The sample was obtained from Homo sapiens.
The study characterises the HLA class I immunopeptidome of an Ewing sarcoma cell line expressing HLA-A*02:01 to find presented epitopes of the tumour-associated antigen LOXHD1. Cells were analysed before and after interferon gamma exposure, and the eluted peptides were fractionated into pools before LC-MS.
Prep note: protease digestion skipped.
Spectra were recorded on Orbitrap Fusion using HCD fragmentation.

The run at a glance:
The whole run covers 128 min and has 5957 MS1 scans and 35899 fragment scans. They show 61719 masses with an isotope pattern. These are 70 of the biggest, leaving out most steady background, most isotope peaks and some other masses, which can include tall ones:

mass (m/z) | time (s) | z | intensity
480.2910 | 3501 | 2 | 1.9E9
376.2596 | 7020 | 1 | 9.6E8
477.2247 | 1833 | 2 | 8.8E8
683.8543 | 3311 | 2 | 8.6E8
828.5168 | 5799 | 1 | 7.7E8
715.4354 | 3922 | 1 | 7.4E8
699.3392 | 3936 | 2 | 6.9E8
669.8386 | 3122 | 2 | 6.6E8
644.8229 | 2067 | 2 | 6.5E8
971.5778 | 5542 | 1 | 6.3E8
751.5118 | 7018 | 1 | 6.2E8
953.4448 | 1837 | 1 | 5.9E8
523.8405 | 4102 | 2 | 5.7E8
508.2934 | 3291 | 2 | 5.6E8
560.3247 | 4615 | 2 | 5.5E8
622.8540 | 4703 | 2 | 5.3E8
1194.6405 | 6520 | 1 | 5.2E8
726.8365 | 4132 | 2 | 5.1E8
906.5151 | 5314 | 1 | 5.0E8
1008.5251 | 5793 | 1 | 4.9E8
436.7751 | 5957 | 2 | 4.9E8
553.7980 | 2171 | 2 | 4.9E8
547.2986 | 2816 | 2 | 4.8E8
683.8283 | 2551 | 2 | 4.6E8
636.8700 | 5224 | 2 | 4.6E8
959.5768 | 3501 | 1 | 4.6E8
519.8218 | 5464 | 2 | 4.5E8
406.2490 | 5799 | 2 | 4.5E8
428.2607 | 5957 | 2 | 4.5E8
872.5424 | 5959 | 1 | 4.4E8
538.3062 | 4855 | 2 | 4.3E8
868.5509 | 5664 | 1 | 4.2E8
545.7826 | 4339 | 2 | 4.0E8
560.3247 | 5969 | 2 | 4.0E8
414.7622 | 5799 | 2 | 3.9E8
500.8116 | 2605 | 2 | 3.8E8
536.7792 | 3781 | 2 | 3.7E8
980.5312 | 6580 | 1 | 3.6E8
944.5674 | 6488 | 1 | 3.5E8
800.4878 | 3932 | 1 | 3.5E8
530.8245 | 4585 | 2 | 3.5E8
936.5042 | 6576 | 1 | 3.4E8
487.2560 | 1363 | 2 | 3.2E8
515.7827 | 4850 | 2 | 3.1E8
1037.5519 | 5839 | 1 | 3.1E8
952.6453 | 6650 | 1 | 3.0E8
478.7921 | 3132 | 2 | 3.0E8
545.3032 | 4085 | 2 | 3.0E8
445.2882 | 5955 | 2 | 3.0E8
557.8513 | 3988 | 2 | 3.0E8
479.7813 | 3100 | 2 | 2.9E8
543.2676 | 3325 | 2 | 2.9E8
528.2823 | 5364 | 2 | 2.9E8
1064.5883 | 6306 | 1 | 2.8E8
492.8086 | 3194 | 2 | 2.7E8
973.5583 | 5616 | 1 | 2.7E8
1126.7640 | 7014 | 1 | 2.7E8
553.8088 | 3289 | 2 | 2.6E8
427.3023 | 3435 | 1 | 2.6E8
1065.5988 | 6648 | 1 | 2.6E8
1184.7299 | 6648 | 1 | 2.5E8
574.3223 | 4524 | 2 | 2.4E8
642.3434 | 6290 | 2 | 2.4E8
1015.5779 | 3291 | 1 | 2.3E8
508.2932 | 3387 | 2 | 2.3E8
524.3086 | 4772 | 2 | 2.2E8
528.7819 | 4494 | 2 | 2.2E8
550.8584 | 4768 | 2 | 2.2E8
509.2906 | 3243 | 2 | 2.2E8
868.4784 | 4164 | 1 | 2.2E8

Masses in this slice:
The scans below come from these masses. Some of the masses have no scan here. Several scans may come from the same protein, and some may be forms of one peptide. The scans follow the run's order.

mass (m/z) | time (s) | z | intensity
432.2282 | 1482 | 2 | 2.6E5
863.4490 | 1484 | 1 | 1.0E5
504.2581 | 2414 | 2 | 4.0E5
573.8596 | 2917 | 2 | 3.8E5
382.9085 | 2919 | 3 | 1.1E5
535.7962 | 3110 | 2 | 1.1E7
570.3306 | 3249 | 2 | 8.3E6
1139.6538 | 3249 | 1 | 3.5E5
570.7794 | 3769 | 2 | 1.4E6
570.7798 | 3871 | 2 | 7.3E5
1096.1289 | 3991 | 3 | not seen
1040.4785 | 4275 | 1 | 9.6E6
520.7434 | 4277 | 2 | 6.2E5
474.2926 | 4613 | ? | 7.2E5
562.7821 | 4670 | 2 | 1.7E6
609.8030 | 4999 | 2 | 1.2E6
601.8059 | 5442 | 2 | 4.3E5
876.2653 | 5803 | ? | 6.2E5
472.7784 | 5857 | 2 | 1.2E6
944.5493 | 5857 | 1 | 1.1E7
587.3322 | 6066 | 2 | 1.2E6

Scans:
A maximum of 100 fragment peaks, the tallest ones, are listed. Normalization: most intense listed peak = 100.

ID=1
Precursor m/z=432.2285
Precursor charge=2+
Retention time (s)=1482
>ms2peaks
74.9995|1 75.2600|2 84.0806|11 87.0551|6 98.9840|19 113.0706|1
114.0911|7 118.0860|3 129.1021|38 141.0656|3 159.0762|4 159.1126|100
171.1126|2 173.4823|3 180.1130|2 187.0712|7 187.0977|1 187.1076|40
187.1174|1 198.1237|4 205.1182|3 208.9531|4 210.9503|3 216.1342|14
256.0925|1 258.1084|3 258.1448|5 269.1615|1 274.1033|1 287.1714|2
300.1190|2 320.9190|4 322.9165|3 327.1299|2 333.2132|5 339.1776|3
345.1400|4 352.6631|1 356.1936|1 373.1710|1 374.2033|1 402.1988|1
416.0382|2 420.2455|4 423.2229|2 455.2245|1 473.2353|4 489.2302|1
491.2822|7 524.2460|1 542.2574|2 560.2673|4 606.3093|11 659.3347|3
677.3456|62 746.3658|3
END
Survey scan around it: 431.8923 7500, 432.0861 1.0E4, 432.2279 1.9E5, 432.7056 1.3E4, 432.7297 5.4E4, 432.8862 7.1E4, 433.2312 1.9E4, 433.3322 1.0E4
Proposed peptides:
  SVADASKSV (99%)
Identified fragments:
ion	m/z
imm. K-NH3	84.0806
y1	118.0860
int. AS-H2O	141.0656
int. AS	159.0762
a2	159.1126
int. VA	171.1126
int. AD	187.0712
b2	187.1076
int. SK-H2O	198.1237
y2	205.1182
int. SK	216.1342
int. DAS-H2O	256.0925
int. ADA	258.1084
b3	258.1448
int. ASK-H2O	269.1615
int. DAS	274.1033
int. ASK	287.1714
y3	333.2132
y7++	339.1776
int. ADAS	345.1400
b4	373.1710
int. ASKS	374.2033
int. DASK	402.1988
y4	420.2455
parent-H2O++	423.2229
y5	491.2822
y6	606.3093
b7	659.3347
y7	677.3456
b8	746.3658

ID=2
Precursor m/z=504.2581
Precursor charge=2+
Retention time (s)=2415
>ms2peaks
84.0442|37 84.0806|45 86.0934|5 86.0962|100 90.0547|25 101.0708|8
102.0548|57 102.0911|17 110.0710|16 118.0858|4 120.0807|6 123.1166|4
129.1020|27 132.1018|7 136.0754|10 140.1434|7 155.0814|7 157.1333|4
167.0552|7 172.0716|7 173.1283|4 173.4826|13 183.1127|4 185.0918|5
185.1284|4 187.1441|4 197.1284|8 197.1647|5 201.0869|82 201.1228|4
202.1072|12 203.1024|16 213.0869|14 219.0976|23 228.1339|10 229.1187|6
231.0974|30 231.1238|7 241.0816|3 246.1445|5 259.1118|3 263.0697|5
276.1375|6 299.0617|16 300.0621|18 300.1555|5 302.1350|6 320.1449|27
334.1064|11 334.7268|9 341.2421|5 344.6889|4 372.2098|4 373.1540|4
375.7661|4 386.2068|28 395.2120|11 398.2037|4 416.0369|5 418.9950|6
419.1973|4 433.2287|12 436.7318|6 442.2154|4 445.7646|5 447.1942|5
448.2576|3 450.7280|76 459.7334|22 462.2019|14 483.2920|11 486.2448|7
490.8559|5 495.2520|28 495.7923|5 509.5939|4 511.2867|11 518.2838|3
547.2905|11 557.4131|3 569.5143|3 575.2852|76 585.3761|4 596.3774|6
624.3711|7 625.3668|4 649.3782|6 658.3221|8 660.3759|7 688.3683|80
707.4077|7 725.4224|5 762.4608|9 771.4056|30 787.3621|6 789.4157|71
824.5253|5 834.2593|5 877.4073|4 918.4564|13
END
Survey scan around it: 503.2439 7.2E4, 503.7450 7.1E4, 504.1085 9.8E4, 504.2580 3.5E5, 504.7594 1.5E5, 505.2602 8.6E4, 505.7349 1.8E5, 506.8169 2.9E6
Proposed peptides:
  KM(ox)DAILTEA (99%)
Identified fragments:
ion	m/z
imm. E-H2O	84.0442
imm. K-NH3	84.0806
imm. L/I	86.0962
y1	90.0547
imm. E	102.0548
int. AI-CO	157.1333
int. AI	185.1284
y2-H2O	201.0869
int. TE-CO	203.1024
int. TE-H2O	213.0869
y2	219.0976
int. TE	231.0974
b2-NH3	259.1118
int. M(ox)D	263.0697
b2	276.1375
int. DAI	300.1555
y3-H2O	302.1350
y3	320.1449
int. M(ox)DA	334.1064
b6++	344.6889
b3-H2O	373.1540
b7-H2O++	386.2068
b7++	395.2120
b4-CH4SO	398.2037
y4	433.2287
b8-H2O++	450.7280
b8++	459.7334
b4	462.2019
parent-H2O++	495.2520
b5-CH4SO	511.2867
a5	547.2905
b5	575.2852
b6-CH4SO	624.3711
a6	660.3759
b6	688.3683
b7-CH4SO	725.4224
b7-H2O	771.4056
b7	789.4157
b8	918.4564

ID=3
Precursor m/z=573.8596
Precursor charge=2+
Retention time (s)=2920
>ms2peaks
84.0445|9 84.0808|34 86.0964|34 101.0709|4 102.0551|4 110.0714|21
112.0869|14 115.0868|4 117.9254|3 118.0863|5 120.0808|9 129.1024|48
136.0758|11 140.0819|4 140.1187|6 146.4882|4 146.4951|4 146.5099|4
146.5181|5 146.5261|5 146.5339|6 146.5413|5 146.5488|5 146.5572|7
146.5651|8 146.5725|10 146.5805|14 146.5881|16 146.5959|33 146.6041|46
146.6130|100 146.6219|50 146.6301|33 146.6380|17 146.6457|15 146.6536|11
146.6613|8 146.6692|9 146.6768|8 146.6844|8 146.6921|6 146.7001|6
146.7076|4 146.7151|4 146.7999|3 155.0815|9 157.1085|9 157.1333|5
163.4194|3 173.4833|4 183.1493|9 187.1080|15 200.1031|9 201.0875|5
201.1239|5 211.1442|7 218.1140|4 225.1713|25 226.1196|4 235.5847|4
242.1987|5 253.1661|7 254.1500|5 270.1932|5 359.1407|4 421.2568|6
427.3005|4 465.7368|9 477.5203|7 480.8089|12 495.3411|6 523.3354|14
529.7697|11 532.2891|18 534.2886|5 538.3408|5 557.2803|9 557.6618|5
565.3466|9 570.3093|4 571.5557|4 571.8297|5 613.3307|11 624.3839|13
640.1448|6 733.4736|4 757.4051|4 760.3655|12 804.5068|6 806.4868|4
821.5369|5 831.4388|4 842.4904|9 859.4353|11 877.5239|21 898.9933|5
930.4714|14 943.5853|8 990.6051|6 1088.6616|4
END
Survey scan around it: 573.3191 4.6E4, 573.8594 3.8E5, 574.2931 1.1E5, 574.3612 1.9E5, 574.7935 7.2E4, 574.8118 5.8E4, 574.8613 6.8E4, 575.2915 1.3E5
Proposed peptides:
  RLPGVPLARPA (90%)
Identified fragments:
ion	m/z
imm. L/I	86.0964
imm. R-NH3	112.0869
y2	187.1080
a2	242.1987
b2-NH3	253.1661
b2	270.1932
b9++	480.8089
a5	495.3411
b5	523.3354
parent-NH3++	565.3466
y6	624.3839
b7	733.4736
b8	804.5068
y9	877.5239
b9-NH3	943.5853
y10	990.6051

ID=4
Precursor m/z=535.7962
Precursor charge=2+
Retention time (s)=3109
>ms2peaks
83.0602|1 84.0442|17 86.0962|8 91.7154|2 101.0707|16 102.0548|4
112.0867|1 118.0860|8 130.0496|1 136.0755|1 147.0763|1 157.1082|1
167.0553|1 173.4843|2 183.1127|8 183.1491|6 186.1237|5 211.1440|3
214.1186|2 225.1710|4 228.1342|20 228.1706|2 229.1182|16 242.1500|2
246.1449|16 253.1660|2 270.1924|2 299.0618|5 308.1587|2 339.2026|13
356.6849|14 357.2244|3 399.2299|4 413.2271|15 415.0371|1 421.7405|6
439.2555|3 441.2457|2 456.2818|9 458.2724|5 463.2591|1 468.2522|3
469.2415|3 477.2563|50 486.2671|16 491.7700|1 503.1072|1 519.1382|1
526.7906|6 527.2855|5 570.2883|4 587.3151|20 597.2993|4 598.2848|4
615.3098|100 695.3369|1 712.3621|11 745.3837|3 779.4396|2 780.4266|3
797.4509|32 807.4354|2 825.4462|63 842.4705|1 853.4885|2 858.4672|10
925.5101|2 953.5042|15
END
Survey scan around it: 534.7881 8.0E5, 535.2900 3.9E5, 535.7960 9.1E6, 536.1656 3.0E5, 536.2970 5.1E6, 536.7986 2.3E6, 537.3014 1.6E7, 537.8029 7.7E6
Proposed peptides:
  RLSEEPLQV (99%)
Identified fragments:
ion	m/z
imm. E-H2O	84.0442
imm. L/I	86.0962
imm. Q	101.0707
imm. E	102.0548
imm. R-NH3	112.0867
y1	118.0860
int. PL-CO	183.1491
int. PL	211.1440
y2-H2O	228.1342
y2-NH3	229.1182
int. LQ	242.1500
y2	246.1449
b2-NH3	253.1660
b2	270.1924
b5++	308.1587
int. PLQ	339.2026
b6++	356.6849
b3	357.2244
b7++	413.2271
y4-NH3	439.2555
y4	456.2818
a4	458.2724
b4-H2O	468.2522
b4-NH3	469.2415
b8++	477.2563
b4	486.2671
parent-H2O++	526.7906
parent-NH3++	527.2855
a5	587.3151
b5-H2O	597.2993
b5-NH3	598.2848
b5	615.3098
b6-NH3	695.3369
b6	712.3621
a7	797.4509
b7-H2O	807.4354
b7	825.4462
a8	925.5101
b8	953.5042

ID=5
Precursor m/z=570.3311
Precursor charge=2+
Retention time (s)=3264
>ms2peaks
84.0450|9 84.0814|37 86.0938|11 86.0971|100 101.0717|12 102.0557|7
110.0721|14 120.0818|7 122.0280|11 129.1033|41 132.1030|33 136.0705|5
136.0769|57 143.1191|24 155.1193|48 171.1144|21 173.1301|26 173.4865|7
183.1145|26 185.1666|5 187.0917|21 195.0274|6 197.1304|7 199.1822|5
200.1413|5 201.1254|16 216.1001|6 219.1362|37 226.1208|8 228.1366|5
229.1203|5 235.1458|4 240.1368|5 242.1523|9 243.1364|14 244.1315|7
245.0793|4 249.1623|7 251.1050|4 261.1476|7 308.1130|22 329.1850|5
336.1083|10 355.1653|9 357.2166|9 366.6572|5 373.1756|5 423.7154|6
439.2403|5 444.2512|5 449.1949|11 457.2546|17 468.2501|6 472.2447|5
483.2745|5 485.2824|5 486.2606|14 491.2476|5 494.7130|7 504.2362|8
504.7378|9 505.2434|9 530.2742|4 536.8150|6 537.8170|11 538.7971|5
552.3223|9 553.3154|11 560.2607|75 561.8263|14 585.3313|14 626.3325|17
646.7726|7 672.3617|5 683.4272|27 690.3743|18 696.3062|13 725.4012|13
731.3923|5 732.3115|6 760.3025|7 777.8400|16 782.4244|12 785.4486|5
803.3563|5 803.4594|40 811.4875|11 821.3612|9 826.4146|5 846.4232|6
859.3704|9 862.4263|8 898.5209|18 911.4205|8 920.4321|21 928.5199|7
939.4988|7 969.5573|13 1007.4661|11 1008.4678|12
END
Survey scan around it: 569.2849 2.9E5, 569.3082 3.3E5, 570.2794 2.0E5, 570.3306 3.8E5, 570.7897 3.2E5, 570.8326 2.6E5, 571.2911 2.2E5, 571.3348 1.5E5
Proposed peptides:
  GLASQLPGQRL (99%)
Identified fragments:
ion	m/z
imm. Q-NH3	84.0450
imm. L/I	86.0971
imm. Q	101.0717
y1	132.1030
a2	143.1191
b2	171.1144
b3	242.1523
b4	329.1850
y9++	485.2824
b6-H2O	552.3223
y5-NH3	553.3154
parent-NH3++	561.8263
y6	683.4272
y7	811.4875
y8	898.5209
y9	969.5573

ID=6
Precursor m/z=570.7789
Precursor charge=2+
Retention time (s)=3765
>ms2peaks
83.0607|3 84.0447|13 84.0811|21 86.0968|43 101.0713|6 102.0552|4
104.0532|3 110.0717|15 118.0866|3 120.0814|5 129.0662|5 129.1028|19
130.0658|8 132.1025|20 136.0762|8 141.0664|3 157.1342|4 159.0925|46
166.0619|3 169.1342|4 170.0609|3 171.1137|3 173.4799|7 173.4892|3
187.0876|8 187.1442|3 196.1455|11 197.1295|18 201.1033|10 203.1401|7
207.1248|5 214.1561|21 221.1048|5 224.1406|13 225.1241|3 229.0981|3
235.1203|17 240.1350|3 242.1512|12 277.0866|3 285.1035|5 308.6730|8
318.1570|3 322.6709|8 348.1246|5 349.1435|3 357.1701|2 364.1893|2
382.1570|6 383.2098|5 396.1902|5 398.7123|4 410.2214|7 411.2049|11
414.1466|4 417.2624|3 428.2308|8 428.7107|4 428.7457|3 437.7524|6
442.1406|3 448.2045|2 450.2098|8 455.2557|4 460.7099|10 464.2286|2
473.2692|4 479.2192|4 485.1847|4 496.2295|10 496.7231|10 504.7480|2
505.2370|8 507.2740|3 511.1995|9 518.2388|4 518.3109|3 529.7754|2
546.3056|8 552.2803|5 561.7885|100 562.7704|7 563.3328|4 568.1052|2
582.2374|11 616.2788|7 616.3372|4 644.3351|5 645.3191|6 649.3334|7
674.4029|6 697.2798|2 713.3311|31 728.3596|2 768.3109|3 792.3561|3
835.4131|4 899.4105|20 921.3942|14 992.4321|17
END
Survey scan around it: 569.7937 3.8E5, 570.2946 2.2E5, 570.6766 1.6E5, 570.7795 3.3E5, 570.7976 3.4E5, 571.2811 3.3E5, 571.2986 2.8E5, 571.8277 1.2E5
Proposed peptides:
  QLWPHM(ox)EAL (99%)
Identified fragments:
ion	m/z
imm. E-H2O	84.0447
imm. L/I	86.0968
a1	101.0713
imm. E	102.0552
imm. M	104.0532
imm. H	110.0717
y1	132.1025
imm. W	159.0925
y2	203.1401
int. PH-CO	207.1248
a2	214.1561
b2-H2O	224.1406
b2-NH3	225.1241
int. PH	235.1203
b2	242.1512
int. M(ox)E	277.0866
int. HM(ox)	285.1035
b5-H2O++	322.6709
int. M(ox)EA	348.1246
y6++	357.1701
int. PHM(ox)	382.1570
b6-H2O++	396.1902
b3-H2O	410.2214
b3-NH3	411.2049
int. HM(ox)E	414.1466
b3	428.2308
y7++	450.2098
b7-H2O++	460.7099
y4	479.2192
int. HM(ox)EA	485.1847
b8-H2O++	496.2295
b8-NH3++	496.7231
b8++	505.2370
b4-H2O	507.2740
int. PHM(ox)E	511.1995
y5-CH4SO	552.2803
int. PHM(ox)EA	582.2374
y5	616.2788
b5-H2O	644.3351
b5-NH3	645.3191
y6-CH4SO	649.3334
y6	713.3311
b6-NH3	792.3561
y7-CH4SO	835.4131
y7	899.4105
b7-NH3	921.3942
b8-NH3	992.4321

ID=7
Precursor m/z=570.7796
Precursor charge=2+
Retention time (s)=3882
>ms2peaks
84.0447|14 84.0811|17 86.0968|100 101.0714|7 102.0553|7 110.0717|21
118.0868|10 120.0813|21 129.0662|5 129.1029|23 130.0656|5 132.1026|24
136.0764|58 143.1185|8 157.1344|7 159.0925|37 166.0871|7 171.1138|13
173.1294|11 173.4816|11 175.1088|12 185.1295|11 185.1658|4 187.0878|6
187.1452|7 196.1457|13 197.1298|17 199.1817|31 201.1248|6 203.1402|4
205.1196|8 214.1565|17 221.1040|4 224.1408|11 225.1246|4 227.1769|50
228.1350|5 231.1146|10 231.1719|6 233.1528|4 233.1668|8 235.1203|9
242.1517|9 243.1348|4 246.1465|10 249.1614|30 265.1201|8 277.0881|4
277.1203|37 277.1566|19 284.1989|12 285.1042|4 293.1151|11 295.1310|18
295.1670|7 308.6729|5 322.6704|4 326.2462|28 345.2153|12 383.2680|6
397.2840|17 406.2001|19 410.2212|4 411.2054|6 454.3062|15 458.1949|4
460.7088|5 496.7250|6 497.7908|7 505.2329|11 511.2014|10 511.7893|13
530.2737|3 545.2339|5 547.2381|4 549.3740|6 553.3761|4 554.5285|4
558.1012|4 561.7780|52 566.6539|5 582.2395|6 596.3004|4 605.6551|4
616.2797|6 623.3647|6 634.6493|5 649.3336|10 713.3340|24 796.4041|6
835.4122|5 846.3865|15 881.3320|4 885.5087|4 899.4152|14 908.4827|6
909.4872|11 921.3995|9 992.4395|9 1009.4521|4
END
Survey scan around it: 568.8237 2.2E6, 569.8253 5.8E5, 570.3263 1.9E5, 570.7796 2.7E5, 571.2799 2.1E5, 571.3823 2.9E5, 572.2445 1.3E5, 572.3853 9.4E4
Same precursor as scan 6, but 2 min later. Shared peaks include that scan's b2, b8++, y1, y2, y5, y6 and y7.
Proposed peptides:
  QLWPHM(ox)EAL (99%)
Identified fragments:
ion	m/z
imm. E-H2O	84.0447
imm. L/I	86.0968
a1	101.0714
imm. E	102.0553
imm. H	110.0717
y1	132.1026
imm. W	159.0925
y2-H2O	185.1295
y2	203.1402
a2	214.1565
b2-H2O	224.1408
b2-NH3	225.1246
b2	242.1517
b5-H2O++	322.6704
b3-H2O	410.2212
b3-NH3	411.2054
b7-H2O++	460.7088
b8-NH3++	496.7250
b8++	505.2329
int. PHM(ox)E	511.2014
parent-H2O++	561.7780
int. PHM(ox)EA	582.2395
y5	616.2797
y6-CH4SO	649.3336
y6	713.3340
y7-CH4SO	835.4122
y7	899.4152
b7-NH3	921.3995
b8-NH3	992.4395
b8	1009.4521

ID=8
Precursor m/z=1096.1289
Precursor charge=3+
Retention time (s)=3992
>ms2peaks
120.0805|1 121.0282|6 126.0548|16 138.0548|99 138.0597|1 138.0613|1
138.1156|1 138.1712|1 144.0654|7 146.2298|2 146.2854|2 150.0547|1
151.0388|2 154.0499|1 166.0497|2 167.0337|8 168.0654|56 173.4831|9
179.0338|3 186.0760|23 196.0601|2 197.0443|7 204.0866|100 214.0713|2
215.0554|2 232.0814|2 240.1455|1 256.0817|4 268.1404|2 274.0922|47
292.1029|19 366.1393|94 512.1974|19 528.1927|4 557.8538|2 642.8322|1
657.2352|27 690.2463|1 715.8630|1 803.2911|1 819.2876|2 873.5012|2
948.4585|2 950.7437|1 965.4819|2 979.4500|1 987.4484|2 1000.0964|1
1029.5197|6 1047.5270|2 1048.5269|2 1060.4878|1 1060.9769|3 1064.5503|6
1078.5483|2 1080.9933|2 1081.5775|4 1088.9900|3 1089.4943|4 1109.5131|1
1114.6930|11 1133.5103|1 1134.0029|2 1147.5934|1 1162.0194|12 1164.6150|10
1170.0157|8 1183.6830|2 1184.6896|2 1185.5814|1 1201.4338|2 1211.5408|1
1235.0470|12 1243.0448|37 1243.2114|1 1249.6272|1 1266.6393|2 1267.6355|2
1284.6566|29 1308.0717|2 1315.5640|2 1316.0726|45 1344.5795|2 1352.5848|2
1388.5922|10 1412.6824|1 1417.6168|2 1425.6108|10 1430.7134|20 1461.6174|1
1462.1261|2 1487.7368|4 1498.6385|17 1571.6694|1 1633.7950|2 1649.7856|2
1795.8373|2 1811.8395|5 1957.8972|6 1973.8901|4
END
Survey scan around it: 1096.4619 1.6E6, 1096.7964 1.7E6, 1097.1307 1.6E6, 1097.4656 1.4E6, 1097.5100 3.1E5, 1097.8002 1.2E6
Proposed peptides: not identified

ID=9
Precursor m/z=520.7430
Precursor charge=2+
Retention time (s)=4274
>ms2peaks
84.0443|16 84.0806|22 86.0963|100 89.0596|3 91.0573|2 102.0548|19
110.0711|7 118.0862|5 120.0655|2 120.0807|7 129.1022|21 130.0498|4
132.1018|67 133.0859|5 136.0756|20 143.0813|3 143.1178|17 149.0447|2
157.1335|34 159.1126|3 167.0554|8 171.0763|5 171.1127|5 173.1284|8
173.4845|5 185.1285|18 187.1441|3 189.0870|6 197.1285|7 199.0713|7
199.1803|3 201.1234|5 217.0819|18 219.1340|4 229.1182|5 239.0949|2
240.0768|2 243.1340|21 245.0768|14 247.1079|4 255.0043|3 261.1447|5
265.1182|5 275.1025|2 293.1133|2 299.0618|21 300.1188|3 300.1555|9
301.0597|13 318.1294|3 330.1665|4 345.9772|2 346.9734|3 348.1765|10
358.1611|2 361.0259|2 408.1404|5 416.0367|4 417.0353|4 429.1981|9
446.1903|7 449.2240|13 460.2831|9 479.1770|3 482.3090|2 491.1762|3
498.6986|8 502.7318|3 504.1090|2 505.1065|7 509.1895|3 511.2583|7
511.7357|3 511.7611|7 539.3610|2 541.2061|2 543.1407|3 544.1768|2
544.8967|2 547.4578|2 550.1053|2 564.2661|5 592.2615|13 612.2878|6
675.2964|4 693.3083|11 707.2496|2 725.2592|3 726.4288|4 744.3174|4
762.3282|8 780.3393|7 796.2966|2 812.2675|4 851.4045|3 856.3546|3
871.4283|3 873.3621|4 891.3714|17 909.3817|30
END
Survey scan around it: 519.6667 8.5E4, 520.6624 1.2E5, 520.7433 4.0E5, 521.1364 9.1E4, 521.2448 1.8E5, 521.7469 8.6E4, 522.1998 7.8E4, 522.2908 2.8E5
Proposed peptides:
  ALDEYTSEL (99%)
Identified fragments:
ion	m/z
imm. E-H2O	84.0443
imm. L/I	86.0963
imm. E	102.0548
y1	132.1018
imm. Y	136.0756
a2	157.1335
int. TS-H2O	171.0763
b2	185.1285
int. TS	189.0870
int. SE-H2O	199.0713
int. LD-CO	201.1234
int. SE	217.0819
int. LD	229.1182
y2-H2O	243.1340
int. DE	245.0768
int. YT-H2O	247.1079
y2	261.1447
int. YT	265.1182
int. EY-H2O	275.1025
int. EY	293.1133
int. TSE-H2O	300.1188
b3	300.1555
int. TSE	318.1294
y3-H2O	330.1665
y3	348.1765
int. LDE	358.1611
int. DEY	408.1404
b4	429.1981
y4	449.2240
int. DEYT	509.1895
parent-H2O++	511.7357
a5	564.2661
b5	592.2615
y5	612.2878
b6-H2O	675.2964
b6	693.3083
b7-H2O	762.3282
b7	780.3393
y7	856.3546
b8-H2O	891.3714
b8	909.3817

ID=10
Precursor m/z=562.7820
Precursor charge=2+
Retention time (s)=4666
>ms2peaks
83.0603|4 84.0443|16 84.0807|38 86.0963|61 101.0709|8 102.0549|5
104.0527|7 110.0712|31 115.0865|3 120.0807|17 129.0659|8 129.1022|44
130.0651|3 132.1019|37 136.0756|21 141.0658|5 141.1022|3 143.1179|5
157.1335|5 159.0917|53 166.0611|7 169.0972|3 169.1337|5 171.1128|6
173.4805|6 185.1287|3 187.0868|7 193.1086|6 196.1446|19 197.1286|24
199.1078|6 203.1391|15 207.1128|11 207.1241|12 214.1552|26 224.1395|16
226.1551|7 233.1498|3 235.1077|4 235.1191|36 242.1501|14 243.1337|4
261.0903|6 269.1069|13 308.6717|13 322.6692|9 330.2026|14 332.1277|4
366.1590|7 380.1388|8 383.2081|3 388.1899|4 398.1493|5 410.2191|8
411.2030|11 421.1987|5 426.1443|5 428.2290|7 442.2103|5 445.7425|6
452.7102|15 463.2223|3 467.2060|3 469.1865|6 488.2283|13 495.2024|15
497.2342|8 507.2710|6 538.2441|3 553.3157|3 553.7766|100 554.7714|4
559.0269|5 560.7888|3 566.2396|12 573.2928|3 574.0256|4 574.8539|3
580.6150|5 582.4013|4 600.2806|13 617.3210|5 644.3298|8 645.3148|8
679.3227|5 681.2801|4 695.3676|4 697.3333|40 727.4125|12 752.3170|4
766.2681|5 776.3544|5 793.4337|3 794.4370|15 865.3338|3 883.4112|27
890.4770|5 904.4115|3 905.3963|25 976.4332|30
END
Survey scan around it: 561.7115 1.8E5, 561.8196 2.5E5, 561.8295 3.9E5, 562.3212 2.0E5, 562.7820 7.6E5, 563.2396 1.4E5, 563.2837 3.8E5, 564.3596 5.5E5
Against scan 6, this peptide measures about 15.99 Da lighter. Recurring here: scan 6's b2, b3, y1 and y2. Moved by the same mass, divided by the ion's charge: that scan's b8++ to 497.2342, y4 to 463.2223, y5 to 600.2806, y6 to 697.3333, y7 to 883.4112.
Proposed peptides:
  QLWPHMEAL (99%)
Identified fragments:
ion	m/z
imm. E-H2O	84.0443
imm. L/I	86.0963
a1	101.0709
imm. E	102.0549
imm. M	104.0527
imm. H	110.0712
y1	132.1019
imm. W	159.0917
y2-H2O	185.1287
y2	203.1391
int. PH-CO	207.1241
a2	214.1552
b2-H2O	224.1395
int. PH	235.1191
b2	242.1501
int. ME	261.0903
int. HM	269.1069
b5-H2O++	322.6692
int. MEA	332.1277
int. PHM	366.1590
int. HME-H2O	380.1388
b6-H2O++	388.1899
int. HME	398.1493
b3-H2O	410.2191
b3-NH3	411.2030
int. WPH	421.1987
b3	428.2290
y7++	442.2103
b7-H2O++	452.7102
y4	463.2223
int. HMEA	469.1865
b8-H2O++	488.2283
int. PHME	495.2024
b8++	497.2342
b4-H2O	507.2710
parent-H2O++	553.7766
int. PHMEA	566.2396
y5	600.2806
b5-H2O	644.3298
b5-NH3	645.3148
y6-H2O	679.3227
y6	697.3333
b6-NH3	776.3544
y7	883.4112
b7-H2O	904.4115
b7-NH3	905.3963
b8-NH3	976.4332

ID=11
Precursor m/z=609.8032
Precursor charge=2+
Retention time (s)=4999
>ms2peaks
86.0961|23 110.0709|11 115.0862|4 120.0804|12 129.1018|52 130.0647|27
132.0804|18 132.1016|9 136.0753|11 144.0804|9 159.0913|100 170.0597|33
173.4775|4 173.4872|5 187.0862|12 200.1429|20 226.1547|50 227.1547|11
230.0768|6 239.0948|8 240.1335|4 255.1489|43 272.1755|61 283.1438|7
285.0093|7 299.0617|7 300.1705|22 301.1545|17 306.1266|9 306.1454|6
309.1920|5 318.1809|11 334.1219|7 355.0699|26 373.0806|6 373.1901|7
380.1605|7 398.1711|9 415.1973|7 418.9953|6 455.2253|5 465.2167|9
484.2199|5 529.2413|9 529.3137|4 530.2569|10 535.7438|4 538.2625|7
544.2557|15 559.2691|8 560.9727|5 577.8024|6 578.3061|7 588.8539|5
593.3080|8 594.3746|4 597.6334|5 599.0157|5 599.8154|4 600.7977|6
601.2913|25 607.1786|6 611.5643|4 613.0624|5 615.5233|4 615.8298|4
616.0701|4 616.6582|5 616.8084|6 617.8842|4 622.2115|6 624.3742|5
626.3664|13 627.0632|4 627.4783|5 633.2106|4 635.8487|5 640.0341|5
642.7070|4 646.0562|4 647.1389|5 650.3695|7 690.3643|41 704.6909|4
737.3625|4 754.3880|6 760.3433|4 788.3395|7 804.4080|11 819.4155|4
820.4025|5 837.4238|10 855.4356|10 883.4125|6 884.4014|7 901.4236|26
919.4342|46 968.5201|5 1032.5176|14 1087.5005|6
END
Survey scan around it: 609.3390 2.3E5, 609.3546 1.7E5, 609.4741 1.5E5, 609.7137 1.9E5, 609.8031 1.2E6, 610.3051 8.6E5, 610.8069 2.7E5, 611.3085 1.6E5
Proposed peptides:
  WLDNPKM(ox)WL (99%)
Identified fragments:
ion	m/z
imm. L/I	86.0961
y1	132.1016
imm. W	159.0913
int. PK	226.1547
int. DN	230.0768
a2	272.1755
b2	300.1705
int. M(ox)W-CO	306.1266
y2	318.1809
int. M(ox)W	334.1219
int. PKM(ox)	373.1901
b3	415.1973
int. DNPK	455.2253
y3	465.2167
b4	529.2413
y4-CH4SO	529.3137
b8-NH3++	535.7438
b8++	544.2557
int. PKM(ox)W	559.2691
parent-CH4SO++	577.8024
parent-CH4SO++ isotope	578.3061
y4	593.3080
parent-H2O++	600.7977
parent-NH3++	601.2913
y5-CH4SO	626.3664
y5	690.3643
b6-NH3	737.3625
b6	754.3880
y6	804.4080
b7-CH4SO	837.4238
y7-CH4SO	855.4356
b7-H2O	883.4125
b7-NH3	884.4014
b7	901.4236
y7	919.4342
y8-CH4SO	968.5201
y8	1032.5176
b8	1087.5005

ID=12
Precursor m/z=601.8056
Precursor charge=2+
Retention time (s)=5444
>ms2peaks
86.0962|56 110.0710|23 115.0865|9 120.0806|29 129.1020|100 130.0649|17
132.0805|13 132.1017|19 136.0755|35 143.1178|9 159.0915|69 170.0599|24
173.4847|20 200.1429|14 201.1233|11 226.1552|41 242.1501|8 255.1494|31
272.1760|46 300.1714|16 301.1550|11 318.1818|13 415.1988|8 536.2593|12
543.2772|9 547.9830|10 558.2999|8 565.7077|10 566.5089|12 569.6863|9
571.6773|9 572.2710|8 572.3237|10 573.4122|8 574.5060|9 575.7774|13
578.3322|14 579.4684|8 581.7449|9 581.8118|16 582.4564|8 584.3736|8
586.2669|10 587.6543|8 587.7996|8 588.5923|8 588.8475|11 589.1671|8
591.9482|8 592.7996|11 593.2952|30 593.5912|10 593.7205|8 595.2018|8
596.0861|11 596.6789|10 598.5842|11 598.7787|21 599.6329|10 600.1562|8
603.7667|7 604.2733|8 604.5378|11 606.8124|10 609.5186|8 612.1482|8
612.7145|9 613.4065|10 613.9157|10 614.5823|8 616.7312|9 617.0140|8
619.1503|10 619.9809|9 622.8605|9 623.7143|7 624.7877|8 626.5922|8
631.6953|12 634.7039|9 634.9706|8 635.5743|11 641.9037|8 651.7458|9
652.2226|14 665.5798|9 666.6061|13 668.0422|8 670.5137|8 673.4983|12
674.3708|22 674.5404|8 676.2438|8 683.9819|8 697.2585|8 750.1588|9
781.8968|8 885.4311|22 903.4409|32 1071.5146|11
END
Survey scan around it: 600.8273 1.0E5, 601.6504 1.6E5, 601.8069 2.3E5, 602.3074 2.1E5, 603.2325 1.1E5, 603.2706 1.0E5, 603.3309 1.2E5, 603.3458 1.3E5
Relative to scan 11, this peptide measures about 16.00 Da lighter. Shared peaks include that scan's b2, b3, y1 and y2. Moved by the same mass, divided by the ion's charge: scan 11's b7 to 885.4311, b8 to 1071.5146, b8++ to 536.2593, y5 to 674.3708, y7 to 903.4409.
Proposed peptides:
  WLDNPKMWL (99%)
Identified fragments:
ion	m/z
imm. L/I	86.0962
y1	132.1017
imm. W	159.0915
a2	272.1760
b2	300.1714
y2	318.1818
b3	415.1988
b8++	536.2593
int. PKMW	543.2772
parent-H2O++	592.7996
parent-NH3++	593.2952
y5	674.3708
b7	885.4311
y7	903.4409
b8	1071.5146

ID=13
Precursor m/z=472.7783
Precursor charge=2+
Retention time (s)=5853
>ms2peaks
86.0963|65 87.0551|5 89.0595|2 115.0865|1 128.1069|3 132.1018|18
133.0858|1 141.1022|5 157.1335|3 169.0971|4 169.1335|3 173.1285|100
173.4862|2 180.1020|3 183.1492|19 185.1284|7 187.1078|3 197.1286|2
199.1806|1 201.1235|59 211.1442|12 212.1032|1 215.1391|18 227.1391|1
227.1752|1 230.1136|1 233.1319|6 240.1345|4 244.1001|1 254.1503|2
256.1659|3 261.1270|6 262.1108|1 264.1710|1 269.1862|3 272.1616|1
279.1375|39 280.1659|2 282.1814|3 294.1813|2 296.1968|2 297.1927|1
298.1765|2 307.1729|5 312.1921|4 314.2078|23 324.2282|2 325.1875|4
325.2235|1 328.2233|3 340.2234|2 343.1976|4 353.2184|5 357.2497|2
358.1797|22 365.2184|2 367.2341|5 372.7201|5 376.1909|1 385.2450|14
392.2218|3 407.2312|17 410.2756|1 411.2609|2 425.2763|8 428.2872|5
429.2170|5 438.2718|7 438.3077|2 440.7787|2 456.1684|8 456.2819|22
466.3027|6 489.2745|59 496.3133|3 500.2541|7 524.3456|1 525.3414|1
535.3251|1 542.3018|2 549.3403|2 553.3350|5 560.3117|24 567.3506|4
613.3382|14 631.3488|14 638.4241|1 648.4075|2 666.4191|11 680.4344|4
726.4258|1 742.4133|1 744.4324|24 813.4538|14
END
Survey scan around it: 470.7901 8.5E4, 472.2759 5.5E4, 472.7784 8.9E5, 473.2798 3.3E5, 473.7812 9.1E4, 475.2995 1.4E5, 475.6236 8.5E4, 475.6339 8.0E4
Proposed peptides:
  SLLAAPIM(ox)L (99%)
Identified fragments:
ion	m/z
imm. L/I	86.0963
y1	132.1018
int. AP-CO	141.1022
int. LA-CO	157.1335
int. AP	169.0971
a2	173.1285
int. PI-CO	183.1492
int. LA	185.1284
int. LL-CO	199.1806
b2	201.1235
int. PI	211.1442
y2-CH4SO	215.1391
int. LL	227.1752
int. AAP	240.1345
int. LAA	256.1659
y2-H2O	261.1270
y2	279.1375
int. API	282.1814
b3-H2O	296.1968
b3	314.2078
y3-CH4SO	328.2233
int. LAAP	353.2184
a4	357.2497
int. PIM(ox)	358.1797
b4-H2O	367.2341
b4	385.2450
y3	392.2218
y4-CH4SO	425.2763
a5	428.2872
int. APIM(ox)	429.2170
b5-H2O	438.2718
parent-CH4SO++	440.7787
b5	456.2819
y4	489.2745
y5-CH4SO	496.3133
a6	525.3414
b6-H2O	535.3251
b6	553.3350
y5	560.3117
y6-CH4SO	567.3506
y6	631.3488
a7	638.4241
b7-H2O	648.4075
b7	666.4191
y7-CH4SO	680.4344
y7	744.4324
b8	813.4538

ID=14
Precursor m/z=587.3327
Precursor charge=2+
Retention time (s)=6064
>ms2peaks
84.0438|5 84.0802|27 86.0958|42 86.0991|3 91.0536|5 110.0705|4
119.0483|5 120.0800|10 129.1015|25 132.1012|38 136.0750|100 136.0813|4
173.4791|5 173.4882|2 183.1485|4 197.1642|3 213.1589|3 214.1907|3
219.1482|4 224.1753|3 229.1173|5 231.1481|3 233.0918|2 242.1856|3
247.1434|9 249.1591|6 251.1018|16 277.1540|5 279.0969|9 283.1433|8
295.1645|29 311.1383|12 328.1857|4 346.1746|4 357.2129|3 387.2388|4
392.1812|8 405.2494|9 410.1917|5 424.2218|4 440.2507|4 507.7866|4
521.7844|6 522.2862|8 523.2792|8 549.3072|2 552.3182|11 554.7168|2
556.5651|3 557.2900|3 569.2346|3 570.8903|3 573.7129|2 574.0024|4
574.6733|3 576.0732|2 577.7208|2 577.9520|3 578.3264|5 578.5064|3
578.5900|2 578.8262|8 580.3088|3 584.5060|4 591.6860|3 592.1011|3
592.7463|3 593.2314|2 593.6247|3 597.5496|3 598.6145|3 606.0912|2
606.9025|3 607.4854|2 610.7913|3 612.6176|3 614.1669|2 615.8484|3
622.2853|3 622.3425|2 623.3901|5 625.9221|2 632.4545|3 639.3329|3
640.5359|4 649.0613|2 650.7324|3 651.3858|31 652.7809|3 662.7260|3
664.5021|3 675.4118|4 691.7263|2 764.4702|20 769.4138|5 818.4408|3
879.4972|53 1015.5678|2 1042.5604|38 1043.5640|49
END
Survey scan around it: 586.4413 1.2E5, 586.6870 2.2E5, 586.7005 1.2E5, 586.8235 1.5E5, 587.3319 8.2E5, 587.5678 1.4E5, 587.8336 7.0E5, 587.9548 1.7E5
Proposed peptides:
  KLYFVLDYI (99%)
Identified fragments:
ion	m/z
imm. K-NH3	84.0802
imm. L/I	86.0958
imm. F	120.0800
y1	132.1012
imm. Y	136.0750
int. VL	213.1589
a2	214.1907
int. FV-CO	219.1482
b2-H2O	224.1753
int. LD	229.1173
b2	242.1856
int. FV	247.1434
int. DY-CO	251.1018
y2-H2O	277.1540
int. DY	279.0969
int. YF-CO	283.1433
y2	295.1645
int. YF	311.1383
int. VLD	328.1857
b3-H2O	387.2388
y3-H2O	392.1812
b3	405.2494
y3	410.1917
int. LYF	424.2218
b7++	440.2507
b8++	521.7844
b8++ isotope	522.2862
y4	523.2792
b4	552.3182
parent-H2O++	578.3264
y5	622.3425
a5	623.3901
b5	651.3858
b6	764.4702
y6	769.4138
b7	879.4972
b8	1042.5604

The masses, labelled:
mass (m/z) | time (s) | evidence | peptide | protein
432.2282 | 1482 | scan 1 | SVADASKSV | ARPC1A
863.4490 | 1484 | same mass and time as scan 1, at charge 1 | SVADASKSV | ARPC1A
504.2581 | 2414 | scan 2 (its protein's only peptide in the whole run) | KM(ox)DAILTEA | HP1BP3 (rests on one peptide)
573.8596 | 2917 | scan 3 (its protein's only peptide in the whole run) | RLPGVPLARPA | OAF (rests on one peptide)
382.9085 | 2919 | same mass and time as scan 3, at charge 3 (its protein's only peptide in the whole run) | RLPGVPLARPA | OAF (rests on one peptide)
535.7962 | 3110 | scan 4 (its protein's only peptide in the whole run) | RLSEEPLQV | ERAP1 (rests on one peptide)
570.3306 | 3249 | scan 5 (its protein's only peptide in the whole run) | GLASQLPGQRL | ZBTB48 (rests on one peptide)
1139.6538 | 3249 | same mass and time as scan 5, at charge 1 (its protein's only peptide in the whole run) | GLASQLPGQRL | ZBTB48 (rests on one peptide)
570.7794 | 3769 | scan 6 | QLWPHM(ox)EAL | ISYNA1
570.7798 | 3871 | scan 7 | QLWPHM(ox)EAL | ISYNA1
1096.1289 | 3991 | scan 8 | unknown | -
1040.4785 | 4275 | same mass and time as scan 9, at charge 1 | ALDEYTSEL | ISYNA1
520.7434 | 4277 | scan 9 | ALDEYTSEL | ISYNA1
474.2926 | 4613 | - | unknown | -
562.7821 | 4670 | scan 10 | QLWPHMEAL | ISYNA1
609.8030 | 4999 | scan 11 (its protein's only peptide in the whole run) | WLDNPKM(ox)WL | ZNF605 (rests on one peptide)
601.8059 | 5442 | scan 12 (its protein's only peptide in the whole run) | WLDNPKMWL | ZNF605 (rests on one peptide)
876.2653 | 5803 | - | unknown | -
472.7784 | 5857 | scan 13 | SLLAAPIM(ox)L | ISYNA1
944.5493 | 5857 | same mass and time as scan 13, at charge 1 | SLLAAPIM(ox)L | ISYNA1
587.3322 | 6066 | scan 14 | KLYFVLDYI | SGK1

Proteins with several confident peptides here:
- Scans 6, 7, 9, 10 and 13: 3 peptides of Inositol-3-phosphate synthase 1 (ISYNA1, Q9NPH2). These scans cover residues 164-172, 395-403 and 420-428 of its 558 residues.